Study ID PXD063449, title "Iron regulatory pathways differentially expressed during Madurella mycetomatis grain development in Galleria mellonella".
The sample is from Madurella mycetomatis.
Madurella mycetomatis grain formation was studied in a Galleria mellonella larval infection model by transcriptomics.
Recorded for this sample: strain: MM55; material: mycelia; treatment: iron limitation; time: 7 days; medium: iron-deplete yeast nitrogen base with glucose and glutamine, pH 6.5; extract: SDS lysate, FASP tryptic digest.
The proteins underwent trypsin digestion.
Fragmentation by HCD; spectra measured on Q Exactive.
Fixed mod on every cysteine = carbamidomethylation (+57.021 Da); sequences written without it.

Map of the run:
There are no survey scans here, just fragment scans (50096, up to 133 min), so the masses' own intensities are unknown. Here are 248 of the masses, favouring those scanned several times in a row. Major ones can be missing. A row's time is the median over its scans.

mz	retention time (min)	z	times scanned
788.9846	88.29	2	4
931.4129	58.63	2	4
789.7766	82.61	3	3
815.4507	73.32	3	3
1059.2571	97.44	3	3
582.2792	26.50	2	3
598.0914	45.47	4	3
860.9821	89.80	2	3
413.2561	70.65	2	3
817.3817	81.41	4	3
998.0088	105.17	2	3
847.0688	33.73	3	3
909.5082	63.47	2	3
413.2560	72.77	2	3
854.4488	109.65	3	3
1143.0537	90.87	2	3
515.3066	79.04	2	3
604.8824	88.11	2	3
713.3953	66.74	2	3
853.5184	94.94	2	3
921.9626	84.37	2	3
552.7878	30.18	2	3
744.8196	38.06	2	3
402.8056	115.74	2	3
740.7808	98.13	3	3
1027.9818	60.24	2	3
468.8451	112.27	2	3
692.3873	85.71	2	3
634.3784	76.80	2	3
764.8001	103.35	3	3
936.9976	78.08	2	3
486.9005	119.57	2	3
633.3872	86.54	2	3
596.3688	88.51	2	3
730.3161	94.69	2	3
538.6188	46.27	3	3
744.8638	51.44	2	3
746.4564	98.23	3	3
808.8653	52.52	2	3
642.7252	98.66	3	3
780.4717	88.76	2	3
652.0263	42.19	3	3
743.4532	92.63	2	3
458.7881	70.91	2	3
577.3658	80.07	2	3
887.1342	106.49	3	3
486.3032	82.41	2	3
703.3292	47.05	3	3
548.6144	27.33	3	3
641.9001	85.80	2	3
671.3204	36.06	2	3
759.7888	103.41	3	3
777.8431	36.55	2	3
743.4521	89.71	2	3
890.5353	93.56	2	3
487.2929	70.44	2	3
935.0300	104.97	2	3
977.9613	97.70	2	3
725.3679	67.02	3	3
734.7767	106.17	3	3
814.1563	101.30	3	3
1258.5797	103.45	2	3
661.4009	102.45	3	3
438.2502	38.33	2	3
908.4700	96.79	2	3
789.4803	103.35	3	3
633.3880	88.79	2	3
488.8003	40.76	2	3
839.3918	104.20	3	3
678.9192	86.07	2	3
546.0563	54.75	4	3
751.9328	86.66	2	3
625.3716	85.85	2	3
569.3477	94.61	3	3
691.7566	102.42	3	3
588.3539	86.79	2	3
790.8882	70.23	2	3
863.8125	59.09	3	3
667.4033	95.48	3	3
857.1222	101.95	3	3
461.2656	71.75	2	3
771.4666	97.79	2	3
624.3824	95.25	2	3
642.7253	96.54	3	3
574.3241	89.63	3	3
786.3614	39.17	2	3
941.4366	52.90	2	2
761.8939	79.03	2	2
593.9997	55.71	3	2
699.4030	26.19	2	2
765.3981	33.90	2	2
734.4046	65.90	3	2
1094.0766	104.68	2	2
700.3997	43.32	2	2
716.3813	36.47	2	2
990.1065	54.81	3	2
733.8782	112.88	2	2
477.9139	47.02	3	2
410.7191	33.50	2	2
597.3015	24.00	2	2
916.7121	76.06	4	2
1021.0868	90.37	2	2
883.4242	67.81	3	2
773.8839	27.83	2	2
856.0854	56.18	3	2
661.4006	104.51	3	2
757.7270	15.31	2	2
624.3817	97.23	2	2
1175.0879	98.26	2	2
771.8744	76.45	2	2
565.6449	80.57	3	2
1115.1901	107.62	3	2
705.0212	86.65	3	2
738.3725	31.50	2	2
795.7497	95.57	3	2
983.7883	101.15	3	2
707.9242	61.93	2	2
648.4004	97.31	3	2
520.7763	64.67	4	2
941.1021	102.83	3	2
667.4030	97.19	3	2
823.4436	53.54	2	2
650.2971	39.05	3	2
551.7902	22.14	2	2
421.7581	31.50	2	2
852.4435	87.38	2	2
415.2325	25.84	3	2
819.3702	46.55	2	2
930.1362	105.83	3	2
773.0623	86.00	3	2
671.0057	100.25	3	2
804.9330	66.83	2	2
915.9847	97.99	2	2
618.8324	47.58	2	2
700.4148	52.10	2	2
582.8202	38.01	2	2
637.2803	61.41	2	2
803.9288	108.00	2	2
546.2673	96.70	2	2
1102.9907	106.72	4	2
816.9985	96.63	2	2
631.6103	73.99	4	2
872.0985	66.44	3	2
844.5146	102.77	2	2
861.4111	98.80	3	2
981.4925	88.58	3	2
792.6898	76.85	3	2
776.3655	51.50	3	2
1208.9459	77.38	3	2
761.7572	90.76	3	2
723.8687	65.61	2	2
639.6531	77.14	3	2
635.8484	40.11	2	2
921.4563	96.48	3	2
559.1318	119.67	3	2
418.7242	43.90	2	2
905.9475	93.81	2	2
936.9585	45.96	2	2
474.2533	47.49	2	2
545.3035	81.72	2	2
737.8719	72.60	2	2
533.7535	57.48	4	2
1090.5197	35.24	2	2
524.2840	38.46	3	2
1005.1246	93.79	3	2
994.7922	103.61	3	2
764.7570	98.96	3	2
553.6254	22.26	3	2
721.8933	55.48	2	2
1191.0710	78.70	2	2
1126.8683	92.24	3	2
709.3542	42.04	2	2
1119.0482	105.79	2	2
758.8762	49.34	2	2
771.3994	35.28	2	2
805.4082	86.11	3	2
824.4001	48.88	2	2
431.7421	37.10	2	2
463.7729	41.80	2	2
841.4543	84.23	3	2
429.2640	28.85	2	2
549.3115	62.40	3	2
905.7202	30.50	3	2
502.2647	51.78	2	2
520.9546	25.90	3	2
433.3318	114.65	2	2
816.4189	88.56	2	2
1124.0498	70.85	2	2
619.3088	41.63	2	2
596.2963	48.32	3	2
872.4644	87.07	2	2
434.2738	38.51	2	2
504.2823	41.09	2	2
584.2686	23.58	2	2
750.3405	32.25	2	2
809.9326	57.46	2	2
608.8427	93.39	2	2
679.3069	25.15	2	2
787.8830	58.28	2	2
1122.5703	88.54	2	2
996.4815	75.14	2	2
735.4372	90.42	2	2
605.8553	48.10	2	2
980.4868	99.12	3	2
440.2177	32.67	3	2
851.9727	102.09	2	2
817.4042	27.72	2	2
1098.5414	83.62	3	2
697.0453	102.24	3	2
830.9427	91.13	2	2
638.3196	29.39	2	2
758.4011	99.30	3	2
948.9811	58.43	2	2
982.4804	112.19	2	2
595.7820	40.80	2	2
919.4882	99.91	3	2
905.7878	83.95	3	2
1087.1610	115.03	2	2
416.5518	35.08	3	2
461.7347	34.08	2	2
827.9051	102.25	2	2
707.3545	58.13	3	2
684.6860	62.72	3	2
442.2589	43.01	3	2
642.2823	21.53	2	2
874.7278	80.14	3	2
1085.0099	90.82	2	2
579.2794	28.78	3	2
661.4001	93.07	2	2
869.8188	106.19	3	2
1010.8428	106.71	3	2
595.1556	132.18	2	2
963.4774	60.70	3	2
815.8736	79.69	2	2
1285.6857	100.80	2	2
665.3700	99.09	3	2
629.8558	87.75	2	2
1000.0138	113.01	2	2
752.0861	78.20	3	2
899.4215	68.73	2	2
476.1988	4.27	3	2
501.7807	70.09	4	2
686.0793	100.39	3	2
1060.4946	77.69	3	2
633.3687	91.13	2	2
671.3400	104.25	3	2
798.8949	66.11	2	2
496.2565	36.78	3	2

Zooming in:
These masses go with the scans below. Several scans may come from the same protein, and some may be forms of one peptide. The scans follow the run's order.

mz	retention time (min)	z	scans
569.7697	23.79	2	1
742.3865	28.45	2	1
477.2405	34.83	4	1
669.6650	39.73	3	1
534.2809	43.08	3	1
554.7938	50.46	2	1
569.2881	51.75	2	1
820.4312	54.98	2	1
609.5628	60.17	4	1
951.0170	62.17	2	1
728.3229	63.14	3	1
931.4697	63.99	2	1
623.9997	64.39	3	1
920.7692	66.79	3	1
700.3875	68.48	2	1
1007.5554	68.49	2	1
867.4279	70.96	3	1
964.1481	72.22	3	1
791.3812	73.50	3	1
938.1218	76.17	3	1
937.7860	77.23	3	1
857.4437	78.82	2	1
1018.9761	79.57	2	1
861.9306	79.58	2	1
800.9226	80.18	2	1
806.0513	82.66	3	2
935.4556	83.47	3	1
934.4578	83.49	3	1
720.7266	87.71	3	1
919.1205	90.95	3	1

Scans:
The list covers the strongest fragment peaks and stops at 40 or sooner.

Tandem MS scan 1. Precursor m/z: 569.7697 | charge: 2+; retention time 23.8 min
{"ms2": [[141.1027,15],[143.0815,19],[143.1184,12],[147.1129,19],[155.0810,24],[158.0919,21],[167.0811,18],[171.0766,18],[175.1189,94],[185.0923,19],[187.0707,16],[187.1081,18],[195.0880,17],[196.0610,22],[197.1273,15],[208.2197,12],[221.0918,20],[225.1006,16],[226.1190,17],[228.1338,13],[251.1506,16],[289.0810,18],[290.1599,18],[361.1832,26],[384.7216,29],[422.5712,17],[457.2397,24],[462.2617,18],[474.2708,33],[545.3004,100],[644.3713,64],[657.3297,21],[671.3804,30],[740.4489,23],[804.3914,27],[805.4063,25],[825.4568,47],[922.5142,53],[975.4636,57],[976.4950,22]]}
Putative peptide: YGNCVALGER (confident, 99%)
Marked peaks: 158.0919 [y1-NH3]; 175.1189 [y1]; 187.0707 [internal GE]; 221.0918 [b2]; 361.1832 [y3]; 457.2397 [y4-NH3]; 474.2708 [y4]; 545.3004 [y5]; 644.3713 [y6]; 804.3914 [y7]; 975.4636 [y9]

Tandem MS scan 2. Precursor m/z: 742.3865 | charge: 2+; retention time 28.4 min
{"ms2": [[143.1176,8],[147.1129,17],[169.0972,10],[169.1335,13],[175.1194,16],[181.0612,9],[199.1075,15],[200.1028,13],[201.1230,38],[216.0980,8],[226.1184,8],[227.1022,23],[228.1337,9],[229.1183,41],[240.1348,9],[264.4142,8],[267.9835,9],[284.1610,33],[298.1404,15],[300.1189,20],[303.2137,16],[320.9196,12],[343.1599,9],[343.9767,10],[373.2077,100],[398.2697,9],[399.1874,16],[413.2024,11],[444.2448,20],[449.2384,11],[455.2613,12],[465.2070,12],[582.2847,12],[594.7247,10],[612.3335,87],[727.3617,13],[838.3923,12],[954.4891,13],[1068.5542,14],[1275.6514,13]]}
Putative peptide: VESTLVQDPAAPEK (confident, 99%)
Marked peaks: 147.1129 [y1]; 169.0972 [internal PA]; 199.1075 [internal PE-CO]; 201.1230 [a2]; 227.1022 [internal PE]; 228.1337 [internal VQ]; 229.1183 [b2]; 240.1348 [internal PAA]; 298.1404 [b3-H2O]; 343.1599 [internal VQD]; 373.2077 [y3]; 399.1874 [b4-H2O]; 444.2448 [y4]; 612.3335 [y6]; 727.3617 [y7]; 838.3923 [y8-NH3]; 954.4891 [y9]

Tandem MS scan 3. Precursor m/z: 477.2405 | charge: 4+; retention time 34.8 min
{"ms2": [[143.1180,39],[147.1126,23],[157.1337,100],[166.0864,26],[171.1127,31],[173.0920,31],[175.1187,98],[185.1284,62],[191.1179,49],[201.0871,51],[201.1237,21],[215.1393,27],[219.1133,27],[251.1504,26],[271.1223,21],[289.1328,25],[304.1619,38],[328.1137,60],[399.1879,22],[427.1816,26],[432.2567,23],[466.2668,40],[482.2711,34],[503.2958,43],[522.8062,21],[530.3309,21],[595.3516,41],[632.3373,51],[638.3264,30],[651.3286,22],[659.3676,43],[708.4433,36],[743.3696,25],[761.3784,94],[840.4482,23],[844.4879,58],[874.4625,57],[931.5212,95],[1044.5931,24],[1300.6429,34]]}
Putative peptide: FAVCKPDDVLEEAKER (confident, 99%)
Marked peaks: 175.1187 [y1]; 191.1179 [a2]; 219.1133 [b2]; 304.1619 [y2]; 328.1137 [internal PDD]; 427.1816 [internal PDDV]; 432.2567 [y3]; 503.2958 [y4]; 632.3373 [y5]; 743.3696 [y6-H2O]; 761.3784 [y6]; 874.4625 [y7]; 1300.6429 [y11]

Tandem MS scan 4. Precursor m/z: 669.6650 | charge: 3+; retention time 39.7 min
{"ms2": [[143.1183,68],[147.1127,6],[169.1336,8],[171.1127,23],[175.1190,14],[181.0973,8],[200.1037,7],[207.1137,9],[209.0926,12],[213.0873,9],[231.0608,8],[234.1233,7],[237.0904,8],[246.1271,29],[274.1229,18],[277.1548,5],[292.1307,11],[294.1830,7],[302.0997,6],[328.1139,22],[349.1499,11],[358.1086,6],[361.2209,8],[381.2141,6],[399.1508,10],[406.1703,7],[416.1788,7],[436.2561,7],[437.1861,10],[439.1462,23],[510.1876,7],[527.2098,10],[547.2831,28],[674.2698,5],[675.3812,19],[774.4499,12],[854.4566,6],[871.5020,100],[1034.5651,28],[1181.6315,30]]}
Putative peptide: GIEPDDAQFYPVKGESVR (confident, 99%)
Marked peaks: 143.1183 [a2]; 171.1127 [b2]; 175.1190 [y1]; 200.1037 [internal AQ]; 213.0873 [internal PD]; 231.0608 [internal DD]; 302.0997 [internal DDA]; 328.1139 [internal PDD]; 361.2209 [y3]; 399.1508 [internal PDDA]; 436.2561 [y8^2+]; 527.2098 [internal PDDAQ]; 547.2831 [y5]; 675.3812 [y6]; 774.4499 [y7]; 871.5020 [y8]; 1034.5651 [y9]; 1181.6315 [y10]

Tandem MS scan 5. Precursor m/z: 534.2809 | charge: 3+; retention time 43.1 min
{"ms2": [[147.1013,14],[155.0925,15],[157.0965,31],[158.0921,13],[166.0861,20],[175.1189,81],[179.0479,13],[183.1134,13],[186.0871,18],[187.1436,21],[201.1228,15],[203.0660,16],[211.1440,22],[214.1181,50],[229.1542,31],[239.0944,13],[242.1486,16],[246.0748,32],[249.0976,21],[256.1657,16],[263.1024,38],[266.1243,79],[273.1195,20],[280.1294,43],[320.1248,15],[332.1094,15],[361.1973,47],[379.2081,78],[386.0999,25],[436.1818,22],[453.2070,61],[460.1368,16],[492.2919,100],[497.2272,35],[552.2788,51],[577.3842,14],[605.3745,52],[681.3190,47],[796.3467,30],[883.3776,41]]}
Putative peptide: HQIIILSDEVYDR (confident, 99%)
Marked peaks: 158.0921 [y1-NH3]; 175.1189 [y1]; 183.1134 [internal LS-H2O]; 201.1228 [internal LS]; 203.0660 [internal SD]; 242.1486 [internal QI]; 249.0976 [b2-NH3]; 266.1243 [b2]; 273.1195 [y2-NH3]; 332.1094 [internal SDE]; 361.1973 [b3-H2O]; 379.2081 [b3]; 436.1818 [y3-NH3]; 453.2070 [y3]; 492.2919 [b4]; 552.2788 [y4]; 577.3842 [a5]; 605.3745 [b5]; 681.3190 [y5]; 796.3467 [y6]; 883.3776 [y7]

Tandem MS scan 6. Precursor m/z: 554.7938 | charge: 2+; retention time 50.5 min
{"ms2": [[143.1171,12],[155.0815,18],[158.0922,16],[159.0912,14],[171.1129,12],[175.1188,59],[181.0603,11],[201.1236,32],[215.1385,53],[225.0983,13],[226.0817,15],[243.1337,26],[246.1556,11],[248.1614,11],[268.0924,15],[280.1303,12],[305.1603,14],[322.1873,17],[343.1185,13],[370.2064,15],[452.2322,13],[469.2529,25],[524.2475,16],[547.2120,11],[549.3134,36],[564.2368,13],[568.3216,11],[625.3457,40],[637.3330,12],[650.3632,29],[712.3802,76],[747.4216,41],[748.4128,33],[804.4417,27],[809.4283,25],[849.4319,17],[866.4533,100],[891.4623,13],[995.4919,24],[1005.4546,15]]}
Putative peptide: LEGPSGVFFR (confident, 99%)
Marked peaks: 155.0815 [internal GP]; 158.0922 [y1-NH3]; 175.1188 [y1]; 215.1385 [a2]; 243.1337 [b2]; 305.1603 [y2-NH3]; 322.1873 [y2]; 452.2322 [y3-NH3]; 469.2529 [y3]; 568.3216 [y4]; 625.3457 [y5]; 712.3802 [y6]; 809.4283 [y7]; 849.4319 [y8-NH3]; 866.4533 [y8]; 995.4919 [y9]

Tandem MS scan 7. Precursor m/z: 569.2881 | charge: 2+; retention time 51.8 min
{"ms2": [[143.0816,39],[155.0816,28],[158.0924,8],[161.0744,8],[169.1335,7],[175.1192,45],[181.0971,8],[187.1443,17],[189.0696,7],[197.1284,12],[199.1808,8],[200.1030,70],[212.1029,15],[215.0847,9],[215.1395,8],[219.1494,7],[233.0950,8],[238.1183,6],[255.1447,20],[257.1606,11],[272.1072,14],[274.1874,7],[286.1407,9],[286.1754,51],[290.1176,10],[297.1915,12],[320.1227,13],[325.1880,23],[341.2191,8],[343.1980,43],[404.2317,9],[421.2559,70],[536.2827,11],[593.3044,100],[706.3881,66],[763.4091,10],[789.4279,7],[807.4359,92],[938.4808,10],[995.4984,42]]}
Putative peptide: AAGMTLGDFVR (confident, 99%)
Marked peaks: 143.0816 [b2]; 158.0924 [y1-NH3]; 161.0744 [internal GM-CO]; 175.1192 [y1]; 187.1443 [internal TL-CO]; 189.0696 [internal GM]; 197.1284 [internal TL-H2O]; 200.1030 [b3]; 215.0847 [internal MT-H2O]; 215.1395 [internal TL]; 233.0950 [internal MT]; 257.1606 [y2-NH3]; 272.1072 [internal GMT-H2O]; 274.1874 [y2]; 286.1407 [internal LGD]; 290.1176 [internal GMT]; 320.1227 [internal GDF]; 404.2317 [y3-NH3]; 421.2559 [y3]; 536.2827 [y4]; 593.3044 [y5]; 706.3881 [y6]; 789.4279 [y7-H2O]; 807.4359 [y7]; 938.4808 [y8]; 995.4984 [y9]

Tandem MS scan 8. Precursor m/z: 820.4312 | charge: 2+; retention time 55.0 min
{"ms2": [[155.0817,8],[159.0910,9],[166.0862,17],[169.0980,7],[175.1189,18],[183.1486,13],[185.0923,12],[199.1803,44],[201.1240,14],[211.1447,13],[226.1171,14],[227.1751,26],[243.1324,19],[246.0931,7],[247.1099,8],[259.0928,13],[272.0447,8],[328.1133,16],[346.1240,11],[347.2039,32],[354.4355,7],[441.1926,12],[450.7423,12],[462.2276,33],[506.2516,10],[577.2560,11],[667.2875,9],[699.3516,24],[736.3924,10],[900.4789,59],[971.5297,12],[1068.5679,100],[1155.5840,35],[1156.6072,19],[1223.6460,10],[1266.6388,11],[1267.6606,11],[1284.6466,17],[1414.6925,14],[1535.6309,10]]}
Putative peptide: ILEESPAPLLDDATR (confident, 99%)
Marked peaks: 169.0980 [internal PA]; 175.1189 [y1]; 183.1486 [internal PL-CO]; 185.0923 [internal SP]; 199.1803 [a2]; 211.1447 [internal PL]; 227.1751 [b2]; 243.1324 [internal LE]; 259.0928 [internal EE]; 328.1133 [internal EES-H2O]; 346.1240 [internal EES]; 347.2039 [y3]; 450.7423 [y8^2+]; 462.2276 [y4]; 577.2560 [y5]; 900.4789 [y8]; 1068.5679 [y10]; 1266.6388 [y12-H2O]; 1284.6466 [y12]

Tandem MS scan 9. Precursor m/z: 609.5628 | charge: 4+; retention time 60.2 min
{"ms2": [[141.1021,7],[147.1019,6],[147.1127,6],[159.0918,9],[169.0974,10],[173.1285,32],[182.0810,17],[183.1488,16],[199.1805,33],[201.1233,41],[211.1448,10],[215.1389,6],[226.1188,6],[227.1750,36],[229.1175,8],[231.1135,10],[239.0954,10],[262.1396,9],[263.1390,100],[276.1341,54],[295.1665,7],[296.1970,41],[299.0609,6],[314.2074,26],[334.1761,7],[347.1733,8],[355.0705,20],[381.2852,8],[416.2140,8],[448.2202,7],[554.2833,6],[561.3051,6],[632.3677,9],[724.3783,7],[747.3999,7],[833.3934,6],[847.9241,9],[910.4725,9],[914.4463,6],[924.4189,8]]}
Putative peptide: ILEESPAPLLDDATRHDLWDK as its M+1 isotope (fairly confident, 90%)
Marked peaks: 147.1127 [y1]; 159.0918 [imm. W]; 199.1805 [a2]; 227.1750 [b2]; 262.1396 [y2]; 448.2202 [y3]; 554.2833 [b5-H2O]; 561.3051 [y4]; 847.9241 [y14^2+]

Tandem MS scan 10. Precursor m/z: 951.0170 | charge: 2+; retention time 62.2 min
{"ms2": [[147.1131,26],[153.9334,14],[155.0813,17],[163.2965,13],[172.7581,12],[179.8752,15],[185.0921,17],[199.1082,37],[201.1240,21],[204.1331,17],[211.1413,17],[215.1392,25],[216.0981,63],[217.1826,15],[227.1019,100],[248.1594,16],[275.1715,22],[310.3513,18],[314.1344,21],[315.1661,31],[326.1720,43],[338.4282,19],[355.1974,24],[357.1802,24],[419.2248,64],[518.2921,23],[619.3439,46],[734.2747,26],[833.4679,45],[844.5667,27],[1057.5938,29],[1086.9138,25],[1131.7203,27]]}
Putative peptide: ATLSPEVEQITLTVGSAGK (fairly confident, 90%)
Marked peaks: 147.1131 [y1]; 155.0813 [b2-H2O]; 204.1331 [y2]; 216.0981 [internal GSA]; 275.1715 [y3]; 314.1344 [internal SPE]; 315.1661 [internal VGSA]; 326.1720 [internal PEV]; 355.1974 [b4-H2O]; 419.2248 [y5]; 518.2921 [y6]; 619.3439 [y7]; 833.4679 [y9]; 1057.5938 [y11-NH3]

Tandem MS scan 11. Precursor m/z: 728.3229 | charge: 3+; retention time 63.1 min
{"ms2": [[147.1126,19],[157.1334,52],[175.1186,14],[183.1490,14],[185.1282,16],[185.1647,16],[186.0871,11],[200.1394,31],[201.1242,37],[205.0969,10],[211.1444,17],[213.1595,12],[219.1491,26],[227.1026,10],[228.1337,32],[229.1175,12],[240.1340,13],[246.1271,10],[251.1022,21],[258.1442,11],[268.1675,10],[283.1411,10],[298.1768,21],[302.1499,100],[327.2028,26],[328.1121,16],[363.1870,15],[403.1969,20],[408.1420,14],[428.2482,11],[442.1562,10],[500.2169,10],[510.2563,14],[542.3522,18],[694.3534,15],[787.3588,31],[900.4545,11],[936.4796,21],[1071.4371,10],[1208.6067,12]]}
Putative peptide: ALDYEFHEDYIGGYFSEK (fairly confident, 90%)
Marked peaks: 147.1126 [y1]; 157.1334 [a2]; 185.1282 [b2]; 228.1337 [internal IGG]; 258.1442 [y2-H2O]; 363.1870 [y3]; 408.1420 [internal DYE]; 510.2563 [y4]; 787.3588 [y7]

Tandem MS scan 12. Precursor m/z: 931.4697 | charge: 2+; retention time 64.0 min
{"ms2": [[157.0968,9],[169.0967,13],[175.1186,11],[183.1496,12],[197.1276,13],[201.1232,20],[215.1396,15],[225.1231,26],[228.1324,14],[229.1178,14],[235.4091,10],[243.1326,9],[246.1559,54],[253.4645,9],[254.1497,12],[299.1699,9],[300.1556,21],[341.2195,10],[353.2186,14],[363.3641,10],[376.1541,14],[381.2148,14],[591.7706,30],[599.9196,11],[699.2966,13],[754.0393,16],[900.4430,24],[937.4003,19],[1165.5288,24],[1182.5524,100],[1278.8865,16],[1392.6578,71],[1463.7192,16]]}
Putative peptide: ELGVAPIPPSEFYTDAR (fairly confident, 90%)
Marked peaks: 157.0968 [internal GV]; 169.0967 [internal AP]; 175.1186 [y1]; 215.1396 [a2]; 225.1231 [b2-H2O]; 228.1324 [internal GVA]; 243.1326 [b2]; 246.1559 [y2]; 300.1556 [b3]; 341.2195 [internal LGVA]; 381.2148 [b4-H2O]; 591.7706 [y10^2+]; 1165.5288 [y10-NH3]; 1182.5524 [y10]; 1392.6578 [y12]; 1463.7192 [y13]

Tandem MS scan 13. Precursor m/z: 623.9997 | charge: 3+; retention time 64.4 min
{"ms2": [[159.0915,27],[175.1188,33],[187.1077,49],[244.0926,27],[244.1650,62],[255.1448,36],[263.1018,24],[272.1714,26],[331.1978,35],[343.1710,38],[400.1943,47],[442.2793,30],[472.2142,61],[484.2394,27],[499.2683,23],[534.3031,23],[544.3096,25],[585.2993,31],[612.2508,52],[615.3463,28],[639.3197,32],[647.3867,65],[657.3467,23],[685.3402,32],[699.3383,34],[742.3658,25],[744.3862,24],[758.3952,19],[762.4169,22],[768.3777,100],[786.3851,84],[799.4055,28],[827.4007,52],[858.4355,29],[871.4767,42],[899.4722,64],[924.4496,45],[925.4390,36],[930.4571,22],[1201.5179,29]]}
Putative peptide: RQDVWTIINEAAAASPK (confident, 99%)
Marked peaks: 159.0915 [imm. W]; 244.0926 [internal QD]; 244.1650 [y2]; 331.1978 [y3]; 343.1710 [b5^2+]; 400.1943 [b3]; 499.2683 [b4]; 544.3096 [y6]; 615.3463 [y7]; 657.3467 [a5]; 685.3402 [b5]; 744.3862 [y8]; 758.3952 [a6]; 768.3777 [b6-H2O]; 786.3851 [b6]; 858.4355 [y9]; 871.4767 [a7]; 899.4722 [b7]

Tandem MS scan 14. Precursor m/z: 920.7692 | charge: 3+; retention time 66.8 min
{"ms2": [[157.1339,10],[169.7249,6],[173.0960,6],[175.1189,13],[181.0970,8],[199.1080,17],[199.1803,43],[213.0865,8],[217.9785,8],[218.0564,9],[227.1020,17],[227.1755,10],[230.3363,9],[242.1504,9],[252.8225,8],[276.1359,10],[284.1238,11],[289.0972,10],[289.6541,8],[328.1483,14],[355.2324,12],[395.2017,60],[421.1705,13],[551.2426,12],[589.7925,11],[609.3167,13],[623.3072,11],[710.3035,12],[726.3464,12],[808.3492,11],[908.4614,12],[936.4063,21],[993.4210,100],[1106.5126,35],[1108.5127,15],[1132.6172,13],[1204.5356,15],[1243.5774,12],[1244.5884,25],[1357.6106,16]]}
Putative peptide: LLQPETVESMFQNHIGPEAEDGYR (fairly confident, 90%)
Marked peaks: 175.1189 [y1]; 199.1080 [internal PE-CO]; 199.1803 [a2]; 227.1020 [internal PE]; 227.1755 [b2]; 242.1504 [internal LQ]; 276.1359 [internal FQ]; 284.1238 [internal GPE]; 328.1483 [internal PET]; 355.2324 [b3]; 395.2017 [y3]; 710.3035 [y6]; 808.3492 [y14-NH3^2+]; 936.4063 [y8]; 993.4210 [y9]; 1106.5126 [y10]; 1243.5774 [y11]; 1357.6106 [y12]

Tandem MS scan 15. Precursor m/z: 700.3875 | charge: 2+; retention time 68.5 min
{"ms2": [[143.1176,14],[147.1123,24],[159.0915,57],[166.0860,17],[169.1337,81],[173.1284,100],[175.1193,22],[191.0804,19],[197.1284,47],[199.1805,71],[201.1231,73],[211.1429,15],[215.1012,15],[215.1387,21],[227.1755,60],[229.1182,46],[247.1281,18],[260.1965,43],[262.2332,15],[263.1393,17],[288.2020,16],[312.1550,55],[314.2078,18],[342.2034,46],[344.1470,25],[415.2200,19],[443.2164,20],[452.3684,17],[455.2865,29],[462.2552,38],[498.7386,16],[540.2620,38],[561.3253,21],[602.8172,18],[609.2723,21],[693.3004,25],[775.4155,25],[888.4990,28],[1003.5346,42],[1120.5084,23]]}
Putative peptide: SLPVDIDVVSDLK (confident, 99%)
Marked peaks: 147.1123 [y1]; 173.1284 [a2]; 201.1231 [b2]; 260.1965 [y2]; 312.1550 [internal PVD]; 344.1470 [internal DID]; 415.2200 [internal VSDL]; 443.2164 [internal VDID]; 462.2552 [y4]; 540.2620 [internal PVDID]; 561.3253 [y5]; 775.4155 [y7]; 888.4990 [y8]; 1003.5346 [y9]

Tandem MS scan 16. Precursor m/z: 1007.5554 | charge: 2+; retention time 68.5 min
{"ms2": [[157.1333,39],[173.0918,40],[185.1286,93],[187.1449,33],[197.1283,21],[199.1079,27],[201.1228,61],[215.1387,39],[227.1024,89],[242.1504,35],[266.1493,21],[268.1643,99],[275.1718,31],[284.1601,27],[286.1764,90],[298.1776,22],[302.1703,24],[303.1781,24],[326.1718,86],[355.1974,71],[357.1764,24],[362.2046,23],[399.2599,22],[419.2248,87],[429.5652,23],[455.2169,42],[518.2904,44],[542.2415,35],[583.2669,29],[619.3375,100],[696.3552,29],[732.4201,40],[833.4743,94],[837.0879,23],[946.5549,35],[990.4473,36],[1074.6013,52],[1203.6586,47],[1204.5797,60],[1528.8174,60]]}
Compared with scan 10, the neutral mass is about 113.08 Da heavier. Shared peaks include that scan's y3, y5, y6, y7 and y9.
Putative peptide: IATLSPEVEQITLTVGSAGK (confident, 99%)
Marked peaks: 157.1333 [a2]; 173.0918 [internal AT]; 185.1286 [b2]; 187.1449 [internal TL-CO]; 197.1283 [internal TL-H2O]; 199.1079 [internal PE-CO]; 201.1228 [internal LS]; 215.1387 [internal TL]; 227.1024 [internal PE]; 242.1504 [internal QI]; 268.1643 [b3-H2O]; 275.1718 [y3]; 284.1601 [internal TLS-H2O]; 286.1764 [b3]; 298.1776 [internal LSP]; 302.1703 [internal TLS]; 326.1718 [internal PEV]; 357.1764 [internal VEQ]; 362.2046 [y4]; 399.2599 [b4]; 419.2248 [y5]; 455.2169 [internal PEVE]; 518.2904 [y6]; 619.3375 [y7]; 696.3552 [internal PEVEQI]; 732.4201 [y8]; 833.4743 [y9]; 946.5549 [y10]; 1074.6013 [y11]; 1203.6586 [y12]; 1528.8174 [y15]

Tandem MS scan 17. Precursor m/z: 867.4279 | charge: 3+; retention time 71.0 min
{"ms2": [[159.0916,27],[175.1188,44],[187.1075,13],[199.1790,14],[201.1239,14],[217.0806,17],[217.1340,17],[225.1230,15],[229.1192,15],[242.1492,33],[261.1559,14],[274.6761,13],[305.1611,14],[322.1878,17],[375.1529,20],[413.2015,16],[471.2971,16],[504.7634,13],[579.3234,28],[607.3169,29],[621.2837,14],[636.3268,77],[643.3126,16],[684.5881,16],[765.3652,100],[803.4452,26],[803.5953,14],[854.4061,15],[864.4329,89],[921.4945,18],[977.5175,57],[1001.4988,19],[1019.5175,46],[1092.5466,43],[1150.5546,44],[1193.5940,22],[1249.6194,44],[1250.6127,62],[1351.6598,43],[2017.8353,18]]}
Putative peptide: LQVEHPVSEMVTGTDLVEWQFR (confident, 99%)
Marked peaks: 159.0916 [imm. W]; 175.1188 [y1]; 187.1075 [internal VS]; 201.1239 [internal VT]; 217.0806 [internal SE]; 225.1230 [b2-NH3]; 229.1192 [internal VE]; 242.1492 [b2]; 305.1611 [y2-NH3]; 322.1878 [y2]; 375.1529 [internal TGTD]; 413.2015 [internal PVSE]; 579.3234 [a5]; 607.3169 [b5]; 636.3268 [y4]; 643.3126 [internal PVSEMV]; 765.3652 [y5]; 803.4452 [b7]; 864.4329 [y6]; 977.5175 [y7]; 1001.4988 [b9-H2O]; 1019.5175 [b9]; 1092.5466 [y8]; 1150.5546 [b10]; 1193.5940 [y9]; 1249.6194 [b11]; 1250.6127 [y10]; 1351.6598 [y11]

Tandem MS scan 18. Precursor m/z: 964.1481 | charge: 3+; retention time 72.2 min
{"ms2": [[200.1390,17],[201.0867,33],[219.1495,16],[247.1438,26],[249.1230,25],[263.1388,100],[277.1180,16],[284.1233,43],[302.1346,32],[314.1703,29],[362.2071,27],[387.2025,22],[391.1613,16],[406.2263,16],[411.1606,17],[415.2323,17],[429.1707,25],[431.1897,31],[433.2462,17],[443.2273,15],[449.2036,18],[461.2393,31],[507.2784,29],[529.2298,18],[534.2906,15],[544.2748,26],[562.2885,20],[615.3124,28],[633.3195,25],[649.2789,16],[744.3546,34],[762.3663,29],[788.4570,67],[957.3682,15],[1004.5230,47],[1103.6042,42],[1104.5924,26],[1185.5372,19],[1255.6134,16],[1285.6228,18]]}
Putative peptide: SGGSGTPNSETPIVFENIVSEPALTTGTK (tentative, 60%)
Marked peaks: 391.1613 [internal FEN]; 406.2263 [y4]; 429.1707 [b6-H2O]; 507.2784 [y5]; 788.4570 [y8]; 1004.5230 [y10]; 1103.6042 [y11]; 1185.5372 [b13]

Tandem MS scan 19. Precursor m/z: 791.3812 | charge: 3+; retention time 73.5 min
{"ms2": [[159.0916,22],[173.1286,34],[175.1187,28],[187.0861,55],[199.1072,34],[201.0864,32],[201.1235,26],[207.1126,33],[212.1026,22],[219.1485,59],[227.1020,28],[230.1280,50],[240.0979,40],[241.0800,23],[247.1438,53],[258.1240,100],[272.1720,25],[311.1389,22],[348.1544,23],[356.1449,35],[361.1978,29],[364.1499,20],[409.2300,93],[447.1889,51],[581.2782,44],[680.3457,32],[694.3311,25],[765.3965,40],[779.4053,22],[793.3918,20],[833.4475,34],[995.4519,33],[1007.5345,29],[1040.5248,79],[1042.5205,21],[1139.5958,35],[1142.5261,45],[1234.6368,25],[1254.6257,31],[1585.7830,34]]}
Putative peptide: AWLAEDTPSFDVGGFVVGDHPR (confident, 99%)
Marked peaks: 159.0916 [imm. W]; 175.1187 [y1]; 199.1072 [internal TP]; 201.0864 [internal AE]; 219.1485 [internal FV-CO]; 230.1280 [a2]; 247.1438 [internal FV]; 258.1240 [b2]; 272.1720 [y2]; 409.2300 [y3]; 447.1889 [internal PSFD]; 581.2782 [y5]; 680.3457 [y6]; 793.3918 [y15^2+]; 1040.5248 [y10]; 1139.5958 [y11]; 1142.5261 [y21-NH3^2+]; 1254.6257 [y12]; 1585.7830 [y15]

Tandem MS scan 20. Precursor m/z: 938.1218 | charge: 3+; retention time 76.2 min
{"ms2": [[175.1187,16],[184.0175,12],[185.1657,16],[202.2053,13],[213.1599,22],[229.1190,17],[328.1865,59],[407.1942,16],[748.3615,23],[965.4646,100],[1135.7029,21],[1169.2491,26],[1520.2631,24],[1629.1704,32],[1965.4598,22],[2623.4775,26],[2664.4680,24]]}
Putative peptide: LVDLNPDDPECLGLAVLGGN(+0.98)GDMNRR as its M+1 isotope (tentative, 55%)
Marked peaks: 175.1187 [y1]; 185.1657 [a2]; 213.1599 [b2]; 229.1190 [internal DL]; 328.1865 [b3]; 965.4646 [y18^2+]

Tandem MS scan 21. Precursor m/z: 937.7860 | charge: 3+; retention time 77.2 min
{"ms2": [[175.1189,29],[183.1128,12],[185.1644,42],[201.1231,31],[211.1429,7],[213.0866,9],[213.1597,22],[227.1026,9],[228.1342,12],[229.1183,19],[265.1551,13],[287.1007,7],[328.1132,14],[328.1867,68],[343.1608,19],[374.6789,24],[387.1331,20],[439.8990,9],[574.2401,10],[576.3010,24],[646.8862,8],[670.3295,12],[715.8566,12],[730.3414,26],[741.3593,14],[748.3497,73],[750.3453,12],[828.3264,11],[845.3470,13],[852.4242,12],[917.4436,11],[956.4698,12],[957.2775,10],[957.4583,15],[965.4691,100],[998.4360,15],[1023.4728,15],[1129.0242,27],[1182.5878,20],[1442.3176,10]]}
Putative peptide: LVDLNPDDPECLGLAVLGGN(+0.98)GDMNRR (fairly confident, 90%)
Marked peaks: 175.1189 [y1]; 185.1644 [a2]; 201.1231 [internal DL-CO]; 213.0866 [internal PD]; 213.1597 [b2]; 227.1026 [internal PE]; 228.1342 [internal LN]; 229.1183 [internal DL]; 287.1007 [internal GGN(+0.98)G]; 328.1132 [internal PDD]; 328.1867 [b3]; 343.1608 [internal DLN]; 374.6789 [y6^2+]; 387.1331 [internal PEC]; 576.3010 [y4]; 715.8566 [y14^2+]; 730.3414 [y6-H2O]; 748.3497 [y6]; 852.4242 [y16^2+]; 956.4698 [y18-H2O^2+]; 965.4691 [y18^2+]; 1129.0242 [y21^2+]

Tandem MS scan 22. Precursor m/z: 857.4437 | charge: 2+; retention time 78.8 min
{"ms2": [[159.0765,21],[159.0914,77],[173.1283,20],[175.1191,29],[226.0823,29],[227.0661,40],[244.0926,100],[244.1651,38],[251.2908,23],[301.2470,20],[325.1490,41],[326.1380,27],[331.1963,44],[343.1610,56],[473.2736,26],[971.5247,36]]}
Against scan 13, the neutral mass is about 156.10 Da lighter. The peaks in common include scan 13's y2 and y3. Shifted by that mass: scan 13's b3 to 244.0926 (b2 here), b4 to 343.1610 (b3 here).
Putative peptide: QDVWTIINEAAAASPK (fairly confident, 90%)
Marked peaks: 159.0765 [internal AS]; 159.0914 [imm. W]; 226.0823 [b2-H2O]; 227.0661 [b2-NH3]; 244.0926 [b2]; 244.1651 [y2]; 325.1490 [b3-H2O]; 326.1380 [b3-NH3]; 331.1963 [y3]; 343.1610 [b3]; 473.2736 [y5]; 971.5247 [y10]

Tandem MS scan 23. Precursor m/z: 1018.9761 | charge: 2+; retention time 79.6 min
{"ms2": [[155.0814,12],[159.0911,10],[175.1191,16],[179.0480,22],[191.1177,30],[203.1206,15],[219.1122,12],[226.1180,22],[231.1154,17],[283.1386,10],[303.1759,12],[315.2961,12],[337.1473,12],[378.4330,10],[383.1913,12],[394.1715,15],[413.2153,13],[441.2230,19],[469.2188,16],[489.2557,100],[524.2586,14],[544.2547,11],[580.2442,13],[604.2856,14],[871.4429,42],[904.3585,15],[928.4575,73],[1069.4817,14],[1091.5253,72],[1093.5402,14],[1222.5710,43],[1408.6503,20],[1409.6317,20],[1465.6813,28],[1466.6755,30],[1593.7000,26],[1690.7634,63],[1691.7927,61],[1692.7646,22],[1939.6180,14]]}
Putative peptide: AFQPGAGWMYGPGLDWAGR (confident, 99%)
Marked peaks: 155.0814 [internal PG]; 159.0911 [imm. W]; 175.1191 [y1]; 191.1177 [a2]; 219.1122 [b2]; 226.1180 [internal QP]; 283.1386 [internal QPG]; 303.1759 [y3]; 383.1913 [internal PGLD]; 469.2188 [internal PGAGW]; 489.2557 [y4]; 604.2856 [y5]; 871.4429 [y8]; 928.4575 [y9]; 1091.5253 [y10]; 1222.5710 [y11]; 1408.6503 [y12]; 1465.6813 [y13]; 1466.6755 [y13 isotope]; 1593.7000 [y15]; 1690.7634 [y16]

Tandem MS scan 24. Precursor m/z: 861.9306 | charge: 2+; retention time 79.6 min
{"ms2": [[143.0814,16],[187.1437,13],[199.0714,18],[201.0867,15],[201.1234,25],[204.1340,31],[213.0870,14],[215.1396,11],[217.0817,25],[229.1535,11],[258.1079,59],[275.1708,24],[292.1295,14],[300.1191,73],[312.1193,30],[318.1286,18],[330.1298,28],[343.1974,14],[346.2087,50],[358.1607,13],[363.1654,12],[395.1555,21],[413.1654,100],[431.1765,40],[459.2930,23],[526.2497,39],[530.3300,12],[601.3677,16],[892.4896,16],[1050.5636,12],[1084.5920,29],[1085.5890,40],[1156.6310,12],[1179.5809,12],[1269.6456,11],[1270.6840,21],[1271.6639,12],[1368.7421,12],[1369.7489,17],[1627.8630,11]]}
Putative peptide: (+42.01)-ASETIESAYQAAIAAGK (confident, 99%)
Marked peaks: 143.0814 [internal AA]; 187.1437 [internal TI-CO]; 199.0714 [internal SE-H2O]; 201.0867 [b2]; 204.1340 [y2]; 215.1396 [internal TI]; 217.0817 [internal SE]; 275.1708 [y3]; 292.1295 [internal YQ]; 300.1191 [internal SET-H2O]; 312.1193 [b3-H2O]; 318.1286 [internal SET]; 330.1298 [b3]; 346.2087 [y4]; 363.1654 [internal AYQ]; 413.1654 [b4-H2O]; 431.1765 [b4]; 459.2930 [y5]; 526.2497 [b5-H2O]; 530.3300 [y6]; 601.3677 [y7]; 892.4896 [y9]; 1050.5636 [y11]

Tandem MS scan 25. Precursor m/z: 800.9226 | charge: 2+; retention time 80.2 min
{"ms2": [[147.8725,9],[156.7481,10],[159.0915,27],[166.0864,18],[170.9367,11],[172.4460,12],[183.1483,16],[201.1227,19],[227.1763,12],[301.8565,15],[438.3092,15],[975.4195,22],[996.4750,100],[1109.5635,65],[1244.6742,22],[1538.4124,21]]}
Putative peptide: HQIIILSDEVYDR (tentative, 60%)
Marked peaks: 201.1227 [internal LS]; 227.1763 [internal II]; 996.4750 [y8]; 1109.5635 [y9]

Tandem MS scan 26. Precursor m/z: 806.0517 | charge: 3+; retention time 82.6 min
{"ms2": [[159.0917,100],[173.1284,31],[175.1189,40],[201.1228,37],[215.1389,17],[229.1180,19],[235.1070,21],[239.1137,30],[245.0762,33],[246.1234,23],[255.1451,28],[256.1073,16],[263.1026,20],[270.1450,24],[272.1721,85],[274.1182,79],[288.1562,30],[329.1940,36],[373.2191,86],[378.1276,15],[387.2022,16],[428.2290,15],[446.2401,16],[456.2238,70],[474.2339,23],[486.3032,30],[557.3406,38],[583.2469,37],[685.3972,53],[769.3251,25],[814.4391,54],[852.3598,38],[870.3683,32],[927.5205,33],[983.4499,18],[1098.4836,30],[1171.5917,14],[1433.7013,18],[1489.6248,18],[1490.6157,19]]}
Putative peptide: THSAGEWTIDFDELEQAITPR (confident, 99%)
Marked peaks: 159.0917 [imm. W]; 175.1189 [y1]; 201.1228 [internal ID-CO]; 215.1389 [internal TI]; 229.1180 [internal ID]; 235.1070 [internal DF-CO]; 239.1137 [b2]; 245.0762 [internal DE]; 255.1451 [y2-NH3]; 263.1026 [internal DF]; 272.1721 [y2]; 373.2191 [y3]; 378.1276 [internal DFD]; 486.3032 [y4]; 557.3406 [y5]; 583.2469 [b6]; 685.3972 [y6]; 769.3251 [b7]; 814.4391 [y7]; 852.3598 [b8-H2O]; 870.3683 [b8]; 927.5205 [y8]; 983.4499 [b9]; 1098.4836 [b10]; 1171.5917 [y10]; 1433.7013 [y12]; 1489.6248 [b13]; 1490.6157 [b13 isotope]

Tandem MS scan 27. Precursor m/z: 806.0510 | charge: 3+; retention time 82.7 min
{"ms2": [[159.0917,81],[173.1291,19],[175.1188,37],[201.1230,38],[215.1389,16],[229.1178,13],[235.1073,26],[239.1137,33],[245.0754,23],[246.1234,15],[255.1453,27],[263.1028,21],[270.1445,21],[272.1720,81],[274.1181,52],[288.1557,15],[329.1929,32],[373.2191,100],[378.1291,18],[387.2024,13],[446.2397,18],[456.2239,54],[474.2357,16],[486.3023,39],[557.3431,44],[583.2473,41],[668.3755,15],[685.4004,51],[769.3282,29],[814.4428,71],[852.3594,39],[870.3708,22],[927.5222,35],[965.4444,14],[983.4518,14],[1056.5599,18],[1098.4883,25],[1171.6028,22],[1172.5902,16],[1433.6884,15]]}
Same precursor as scan 26 and at about the same time. Shared peaks include scan 26's y3, y4, y5, y6, y7, y8, y10 and y12.
Putative peptide: THSAGEWTIDFDELEQAITPR (confident, 99%)
Marked peaks: 159.0917 [imm. W]; 175.1188 [y1]; 201.1230 [internal ID-CO]; 215.1389 [internal TI]; 229.1178 [internal ID]; 235.1073 [internal DF-CO]; 239.1137 [b2]; 245.0754 [internal DE]; 255.1453 [y2-NH3]; 263.1028 [internal DF]; 272.1720 [y2]; 373.2191 [y3]; 378.1291 [internal DFD]; 486.3023 [y4]; 557.3431 [y5]; 583.2473 [b6]; 668.3755 [y6-NH3]; 685.4004 [y6]; 769.3282 [b7]; 814.4428 [y7]; 852.3594 [b8-H2O]; 870.3708 [b8]; 927.5222 [y8]; 965.4444 [b9-H2O]; 983.4518 [b9]; 1056.5599 [y9]; 1098.4883 [b10]; 1171.6028 [y10]; 1433.6884 [y12]

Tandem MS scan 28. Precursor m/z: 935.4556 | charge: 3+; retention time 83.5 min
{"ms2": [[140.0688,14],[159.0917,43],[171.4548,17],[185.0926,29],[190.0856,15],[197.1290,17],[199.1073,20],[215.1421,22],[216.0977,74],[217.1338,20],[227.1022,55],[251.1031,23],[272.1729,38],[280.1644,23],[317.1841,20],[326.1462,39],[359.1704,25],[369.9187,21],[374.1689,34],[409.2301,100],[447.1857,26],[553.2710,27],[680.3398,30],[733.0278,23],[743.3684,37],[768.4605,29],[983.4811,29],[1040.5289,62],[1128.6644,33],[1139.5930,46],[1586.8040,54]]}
Putative peptide: SQITAWLAEDTPSFDVGGFVVGDHPR as its M+3 isotope (tentative, 60%)
Marked peaks: 159.0917 [imm. W]; 185.0926 [internal PS]; 199.1073 [internal TP]; 216.0977 [b2]; 272.1729 [y2]; 359.1704 [internal TAW]; 409.2301 [y3]; 447.1857 [internal PSFD]; 680.3398 [y6]; 983.4811 [b9-NH3]; 1040.5289 [y10]; 1139.5930 [y11]

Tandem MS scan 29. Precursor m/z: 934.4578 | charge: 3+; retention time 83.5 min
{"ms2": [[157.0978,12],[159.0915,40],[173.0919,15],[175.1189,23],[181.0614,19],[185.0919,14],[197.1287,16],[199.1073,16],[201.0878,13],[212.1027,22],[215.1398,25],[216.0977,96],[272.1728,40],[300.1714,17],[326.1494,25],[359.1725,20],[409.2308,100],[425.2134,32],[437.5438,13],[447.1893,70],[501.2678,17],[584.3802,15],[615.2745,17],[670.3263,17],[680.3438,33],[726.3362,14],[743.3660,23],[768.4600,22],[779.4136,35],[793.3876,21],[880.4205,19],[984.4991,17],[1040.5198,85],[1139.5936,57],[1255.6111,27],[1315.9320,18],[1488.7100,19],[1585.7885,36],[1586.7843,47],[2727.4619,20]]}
Compared with scan 19, this peptide measures about 429.23 Da heavier. Shared peaks include that scan's y1, y2, y3, y6, y10, y11, y15 and y15^2+.
Putative peptide: SQITAWLAEDTPSFDVGGFVVGDHPR (fairly confident, 90%)
Marked peaks: 157.0978 [internal VG]; 159.0915 [imm. W]; 173.0919 [internal TA]; 175.1189 [y1]; 185.0919 [internal PS]; 197.1287 [internal IT-H2O]; 199.1073 [internal TP]; 201.0878 [internal AE]; 215.1398 [internal IT]; 216.0977 [b2]; 272.1728 [y2]; 300.1714 [internal WL]; 359.1725 [internal TAW]; 409.2308 [y3]; 447.1893 [internal PSFD]; 501.2678 [b5]; 670.3263 [b6-NH3]; 680.3438 [y6]; 779.4136 [y7]; 793.3876 [y15^2+]; 1040.5198 [y10]; 1139.5936 [y11]; 1488.7100 [y14]; 1585.7885 [y15]; 1586.7843 [y15 isotope]

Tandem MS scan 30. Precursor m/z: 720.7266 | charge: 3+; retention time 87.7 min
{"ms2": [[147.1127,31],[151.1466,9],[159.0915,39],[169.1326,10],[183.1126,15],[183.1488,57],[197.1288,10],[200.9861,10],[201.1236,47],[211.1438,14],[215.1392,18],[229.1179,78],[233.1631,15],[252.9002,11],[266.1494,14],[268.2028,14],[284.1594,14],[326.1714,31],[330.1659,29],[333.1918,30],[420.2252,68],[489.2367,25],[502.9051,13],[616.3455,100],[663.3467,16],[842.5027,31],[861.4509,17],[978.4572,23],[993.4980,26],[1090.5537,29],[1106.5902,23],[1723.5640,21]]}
Putative peptide: IDLPLDQGSLEHLLPVSWK (fairly confident, 90%)
Marked peaks: 147.1127 [y1]; 159.0915 [imm. W]; 169.1326 [internal PV-CO]; 183.1488 [internal LP-CO]; 197.1288 [internal PV]; 201.1236 [a2]; 211.1438 [internal LP]; 229.1179 [b2]; 266.1494 [internal PVS-H2O]; 284.1594 [internal PVS]; 326.1714 [internal DLP]; 330.1659 [internal SLE]; 333.1918 [y2]; 420.2252 [y3]; 616.3455 [y5]

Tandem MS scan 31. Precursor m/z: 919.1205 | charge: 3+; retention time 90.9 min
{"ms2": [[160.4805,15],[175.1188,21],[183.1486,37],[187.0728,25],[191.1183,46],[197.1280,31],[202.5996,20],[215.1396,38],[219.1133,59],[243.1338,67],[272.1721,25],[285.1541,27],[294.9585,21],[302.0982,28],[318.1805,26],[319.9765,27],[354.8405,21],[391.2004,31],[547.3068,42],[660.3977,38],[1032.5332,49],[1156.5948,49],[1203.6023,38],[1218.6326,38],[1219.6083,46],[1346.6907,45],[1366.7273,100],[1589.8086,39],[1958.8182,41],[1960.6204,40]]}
Putative peptide: AFIEGDVETGFIEQWKDELFQPR as its M+1 isotope (fairly confident, 90%)
Marked peaks: 175.1188 [y1]; 191.1183 [a2]; 219.1133 [b2]; 272.1721 [y2]; 302.0982 [internal EGD]; 318.1805 [internal GFI]; 547.3068 [y4]; 1032.5332 [y8]; 1218.6326 [y9]; 1346.6907 [y10]

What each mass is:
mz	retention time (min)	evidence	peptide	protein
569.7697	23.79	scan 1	YGNCVALGER	Methylcrotonoyl-CoA carboxylase subunit alpha, mitochondrial (A0A175W7V7)
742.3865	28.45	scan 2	VESTLVQDPAAPEK	Methylcrotonoyl-CoA carboxylase subunit alpha, mitochondrial (A0A175W7V7)
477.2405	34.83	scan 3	FAVCKPDDVLEEAKER	Kynurenine--oxoglutarate transaminase BNA3 (A0A175WF45)
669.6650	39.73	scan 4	GIEPDDAQFYPVKGESVR	Acyltransferase LovD (A0A175WFS1)
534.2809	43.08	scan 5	HQIIILSDEVYDR	Kynurenine--oxoglutarate transaminase BNA3 (A0A175WF45)
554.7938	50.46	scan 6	LEGPSGVFFR	Acyltransferase LovD (A0A175WFS1)
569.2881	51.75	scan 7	AAGMTLGDFVR	Acyltransferase LovD (A0A175WFS1)
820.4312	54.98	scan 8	ILEESPAPLLDDATR	Methylcrotonoyl-CoA carboxylase subunit alpha, mitochondrial (A0A175W7V7)
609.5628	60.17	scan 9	ILEESPAPLLDDATRHDLWDK as its M+1 isotope	Methylcrotonoyl-CoA carboxylase subunit alpha, mitochondrial (A0A175W7V7)
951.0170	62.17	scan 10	ATLSPEVEQITLTVGSAGK	Kynurenine--oxoglutarate transaminase BNA3 (A0A175WF45)
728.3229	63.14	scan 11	ALDYEFHEDYIGGYFSEK	Orc1-like AAA ATPase domain-containing protein (A0A175W7F8)
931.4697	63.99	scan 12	ELGVAPIPPSEFYTDAR	Kynurenine--oxoglutarate transaminase BNA3 (A0A175WF45)
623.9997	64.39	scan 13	RQDVWTIINEAAAASPK	Kynurenine--oxoglutarate transaminase BNA3 (A0A175WF45)
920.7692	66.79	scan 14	LLQPETVESMFQNHIGPEAEDGYR	Acyltransferase LovD (A0A175WFS1)
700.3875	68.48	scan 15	SLPVDIDVVSDLK	Acyltransferase LovD (A0A175WFS1)
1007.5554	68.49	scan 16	IATLSPEVEQITLTVGSAGK	Kynurenine--oxoglutarate transaminase BNA3 (A0A175WF45)
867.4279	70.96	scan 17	LQVEHPVSEMVTGTDLVEWQFR	Methylcrotonoyl-CoA carboxylase subunit alpha, mitochondrial (A0A175W7V7)
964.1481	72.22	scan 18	SGGSGTPNSETPIVFENIVSEPALTTGTK (uncertain)	Methylcrotonoyl-CoA carboxylase subunit alpha, mitochondrial (A0A175W7V7), if the peptide is right
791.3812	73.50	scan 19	AWLAEDTPSFDVGGFVVGDHPR	Nicotinate-nucleotide pyrophosphorylase [carboxylating] (A0A175VZB7)
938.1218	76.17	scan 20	LVDLNPDDPECLGLAVLGGN(+0.98)GDMNRR as its M+1 isotope (uncertain)	Acyltransferase LovD (A0A175WFS1), if the peptide is right
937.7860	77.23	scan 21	LVDLNPDDPECLGLAVLGGN(+0.98)GDMNRR	Acyltransferase LovD (A0A175WFS1)
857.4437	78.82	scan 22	QDVWTIINEAAAASPK	Kynurenine--oxoglutarate transaminase BNA3 (A0A175WF45)
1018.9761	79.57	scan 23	AFQPGAGWMYGPGLDWAGR	Acyltransferase LovD (A0A175WFS1)
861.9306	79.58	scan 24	(+42.01)-ASETIESAYQAAIAAGK	Acyltransferase LovD (A0A175WFS1)
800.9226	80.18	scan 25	HQIIILSDEVYDR (uncertain)	Kynurenine--oxoglutarate transaminase BNA3 (A0A175WF45), if the peptide is right
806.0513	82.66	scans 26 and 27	THSAGEWTIDFDELEQAITPR	Kynurenine--oxoglutarate transaminase BNA3 (A0A175WF45)
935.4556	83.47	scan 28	SQITAWLAEDTPSFDVGGFVVGDHPR as its M+3 isotope (uncertain)	Nicotinate-nucleotide pyrophosphorylase [carboxylating] (A0A175VZB7), if the peptide is right
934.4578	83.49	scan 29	SQITAWLAEDTPSFDVGGFVVGDHPR	Nicotinate-nucleotide pyrophosphorylase [carboxylating] (A0A175VZB7)
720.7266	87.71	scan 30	IDLPLDQGSLEHLLPVSWK	Nicotinate-nucleotide pyrophosphorylase [carboxylating] (A0A175VZB7)
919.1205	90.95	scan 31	AFIEGDVETGFIEQWKDELFQPR as its M+1 isotope	Methylcrotonoyl-CoA carboxylase subunit alpha, mitochondrial (A0A175W7V7)

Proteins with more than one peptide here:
- Scans 1, 2, 8, 9, 17 and 31: 6 peptides of Methylcrotonoyl-CoA carboxylase subunit alpha, mitochondrial (MMYC01_203881, A0A175W7V7). These scans cover residues 264-273, 284-304, 340-361, 482-504 and 607-620 of its 727 residues. Scan 18 may belong here too.
- Scans 3, 5, 10, 12, 13, 16, 22, 26 and 27: 8 peptides of Kynurenine--oxoglutarate transaminase BNA3 (MMYC01_201988, A0A175WF45). These scans cover residues 48-64, 190-210, 242-254, 263-282, 405-421 and 431-446 of its 455 residues. Scan 25 may belong here too.
- Scans 4, 6, 7, 14, 15, 21, 23 and 24: 8 peptides of Acyltransferase LovD (MMYC01_201101, A0A175WFS1). These scans cover residues 2-18, 169-187, 192-202, 210-227, 230-255, 286-309, 312-321 and 379-391 of its 413 residues. Scan 20 may belong here too.
- Scans 19, 29 and 30: 3 peptides of Nicotinate-nucleotide pyrophosphorylase [carboxylating] (MMYC01_207290, A0A175VZB7). These scans cover residues 2-46 of its 307 residues. Scan 28 may belong here too.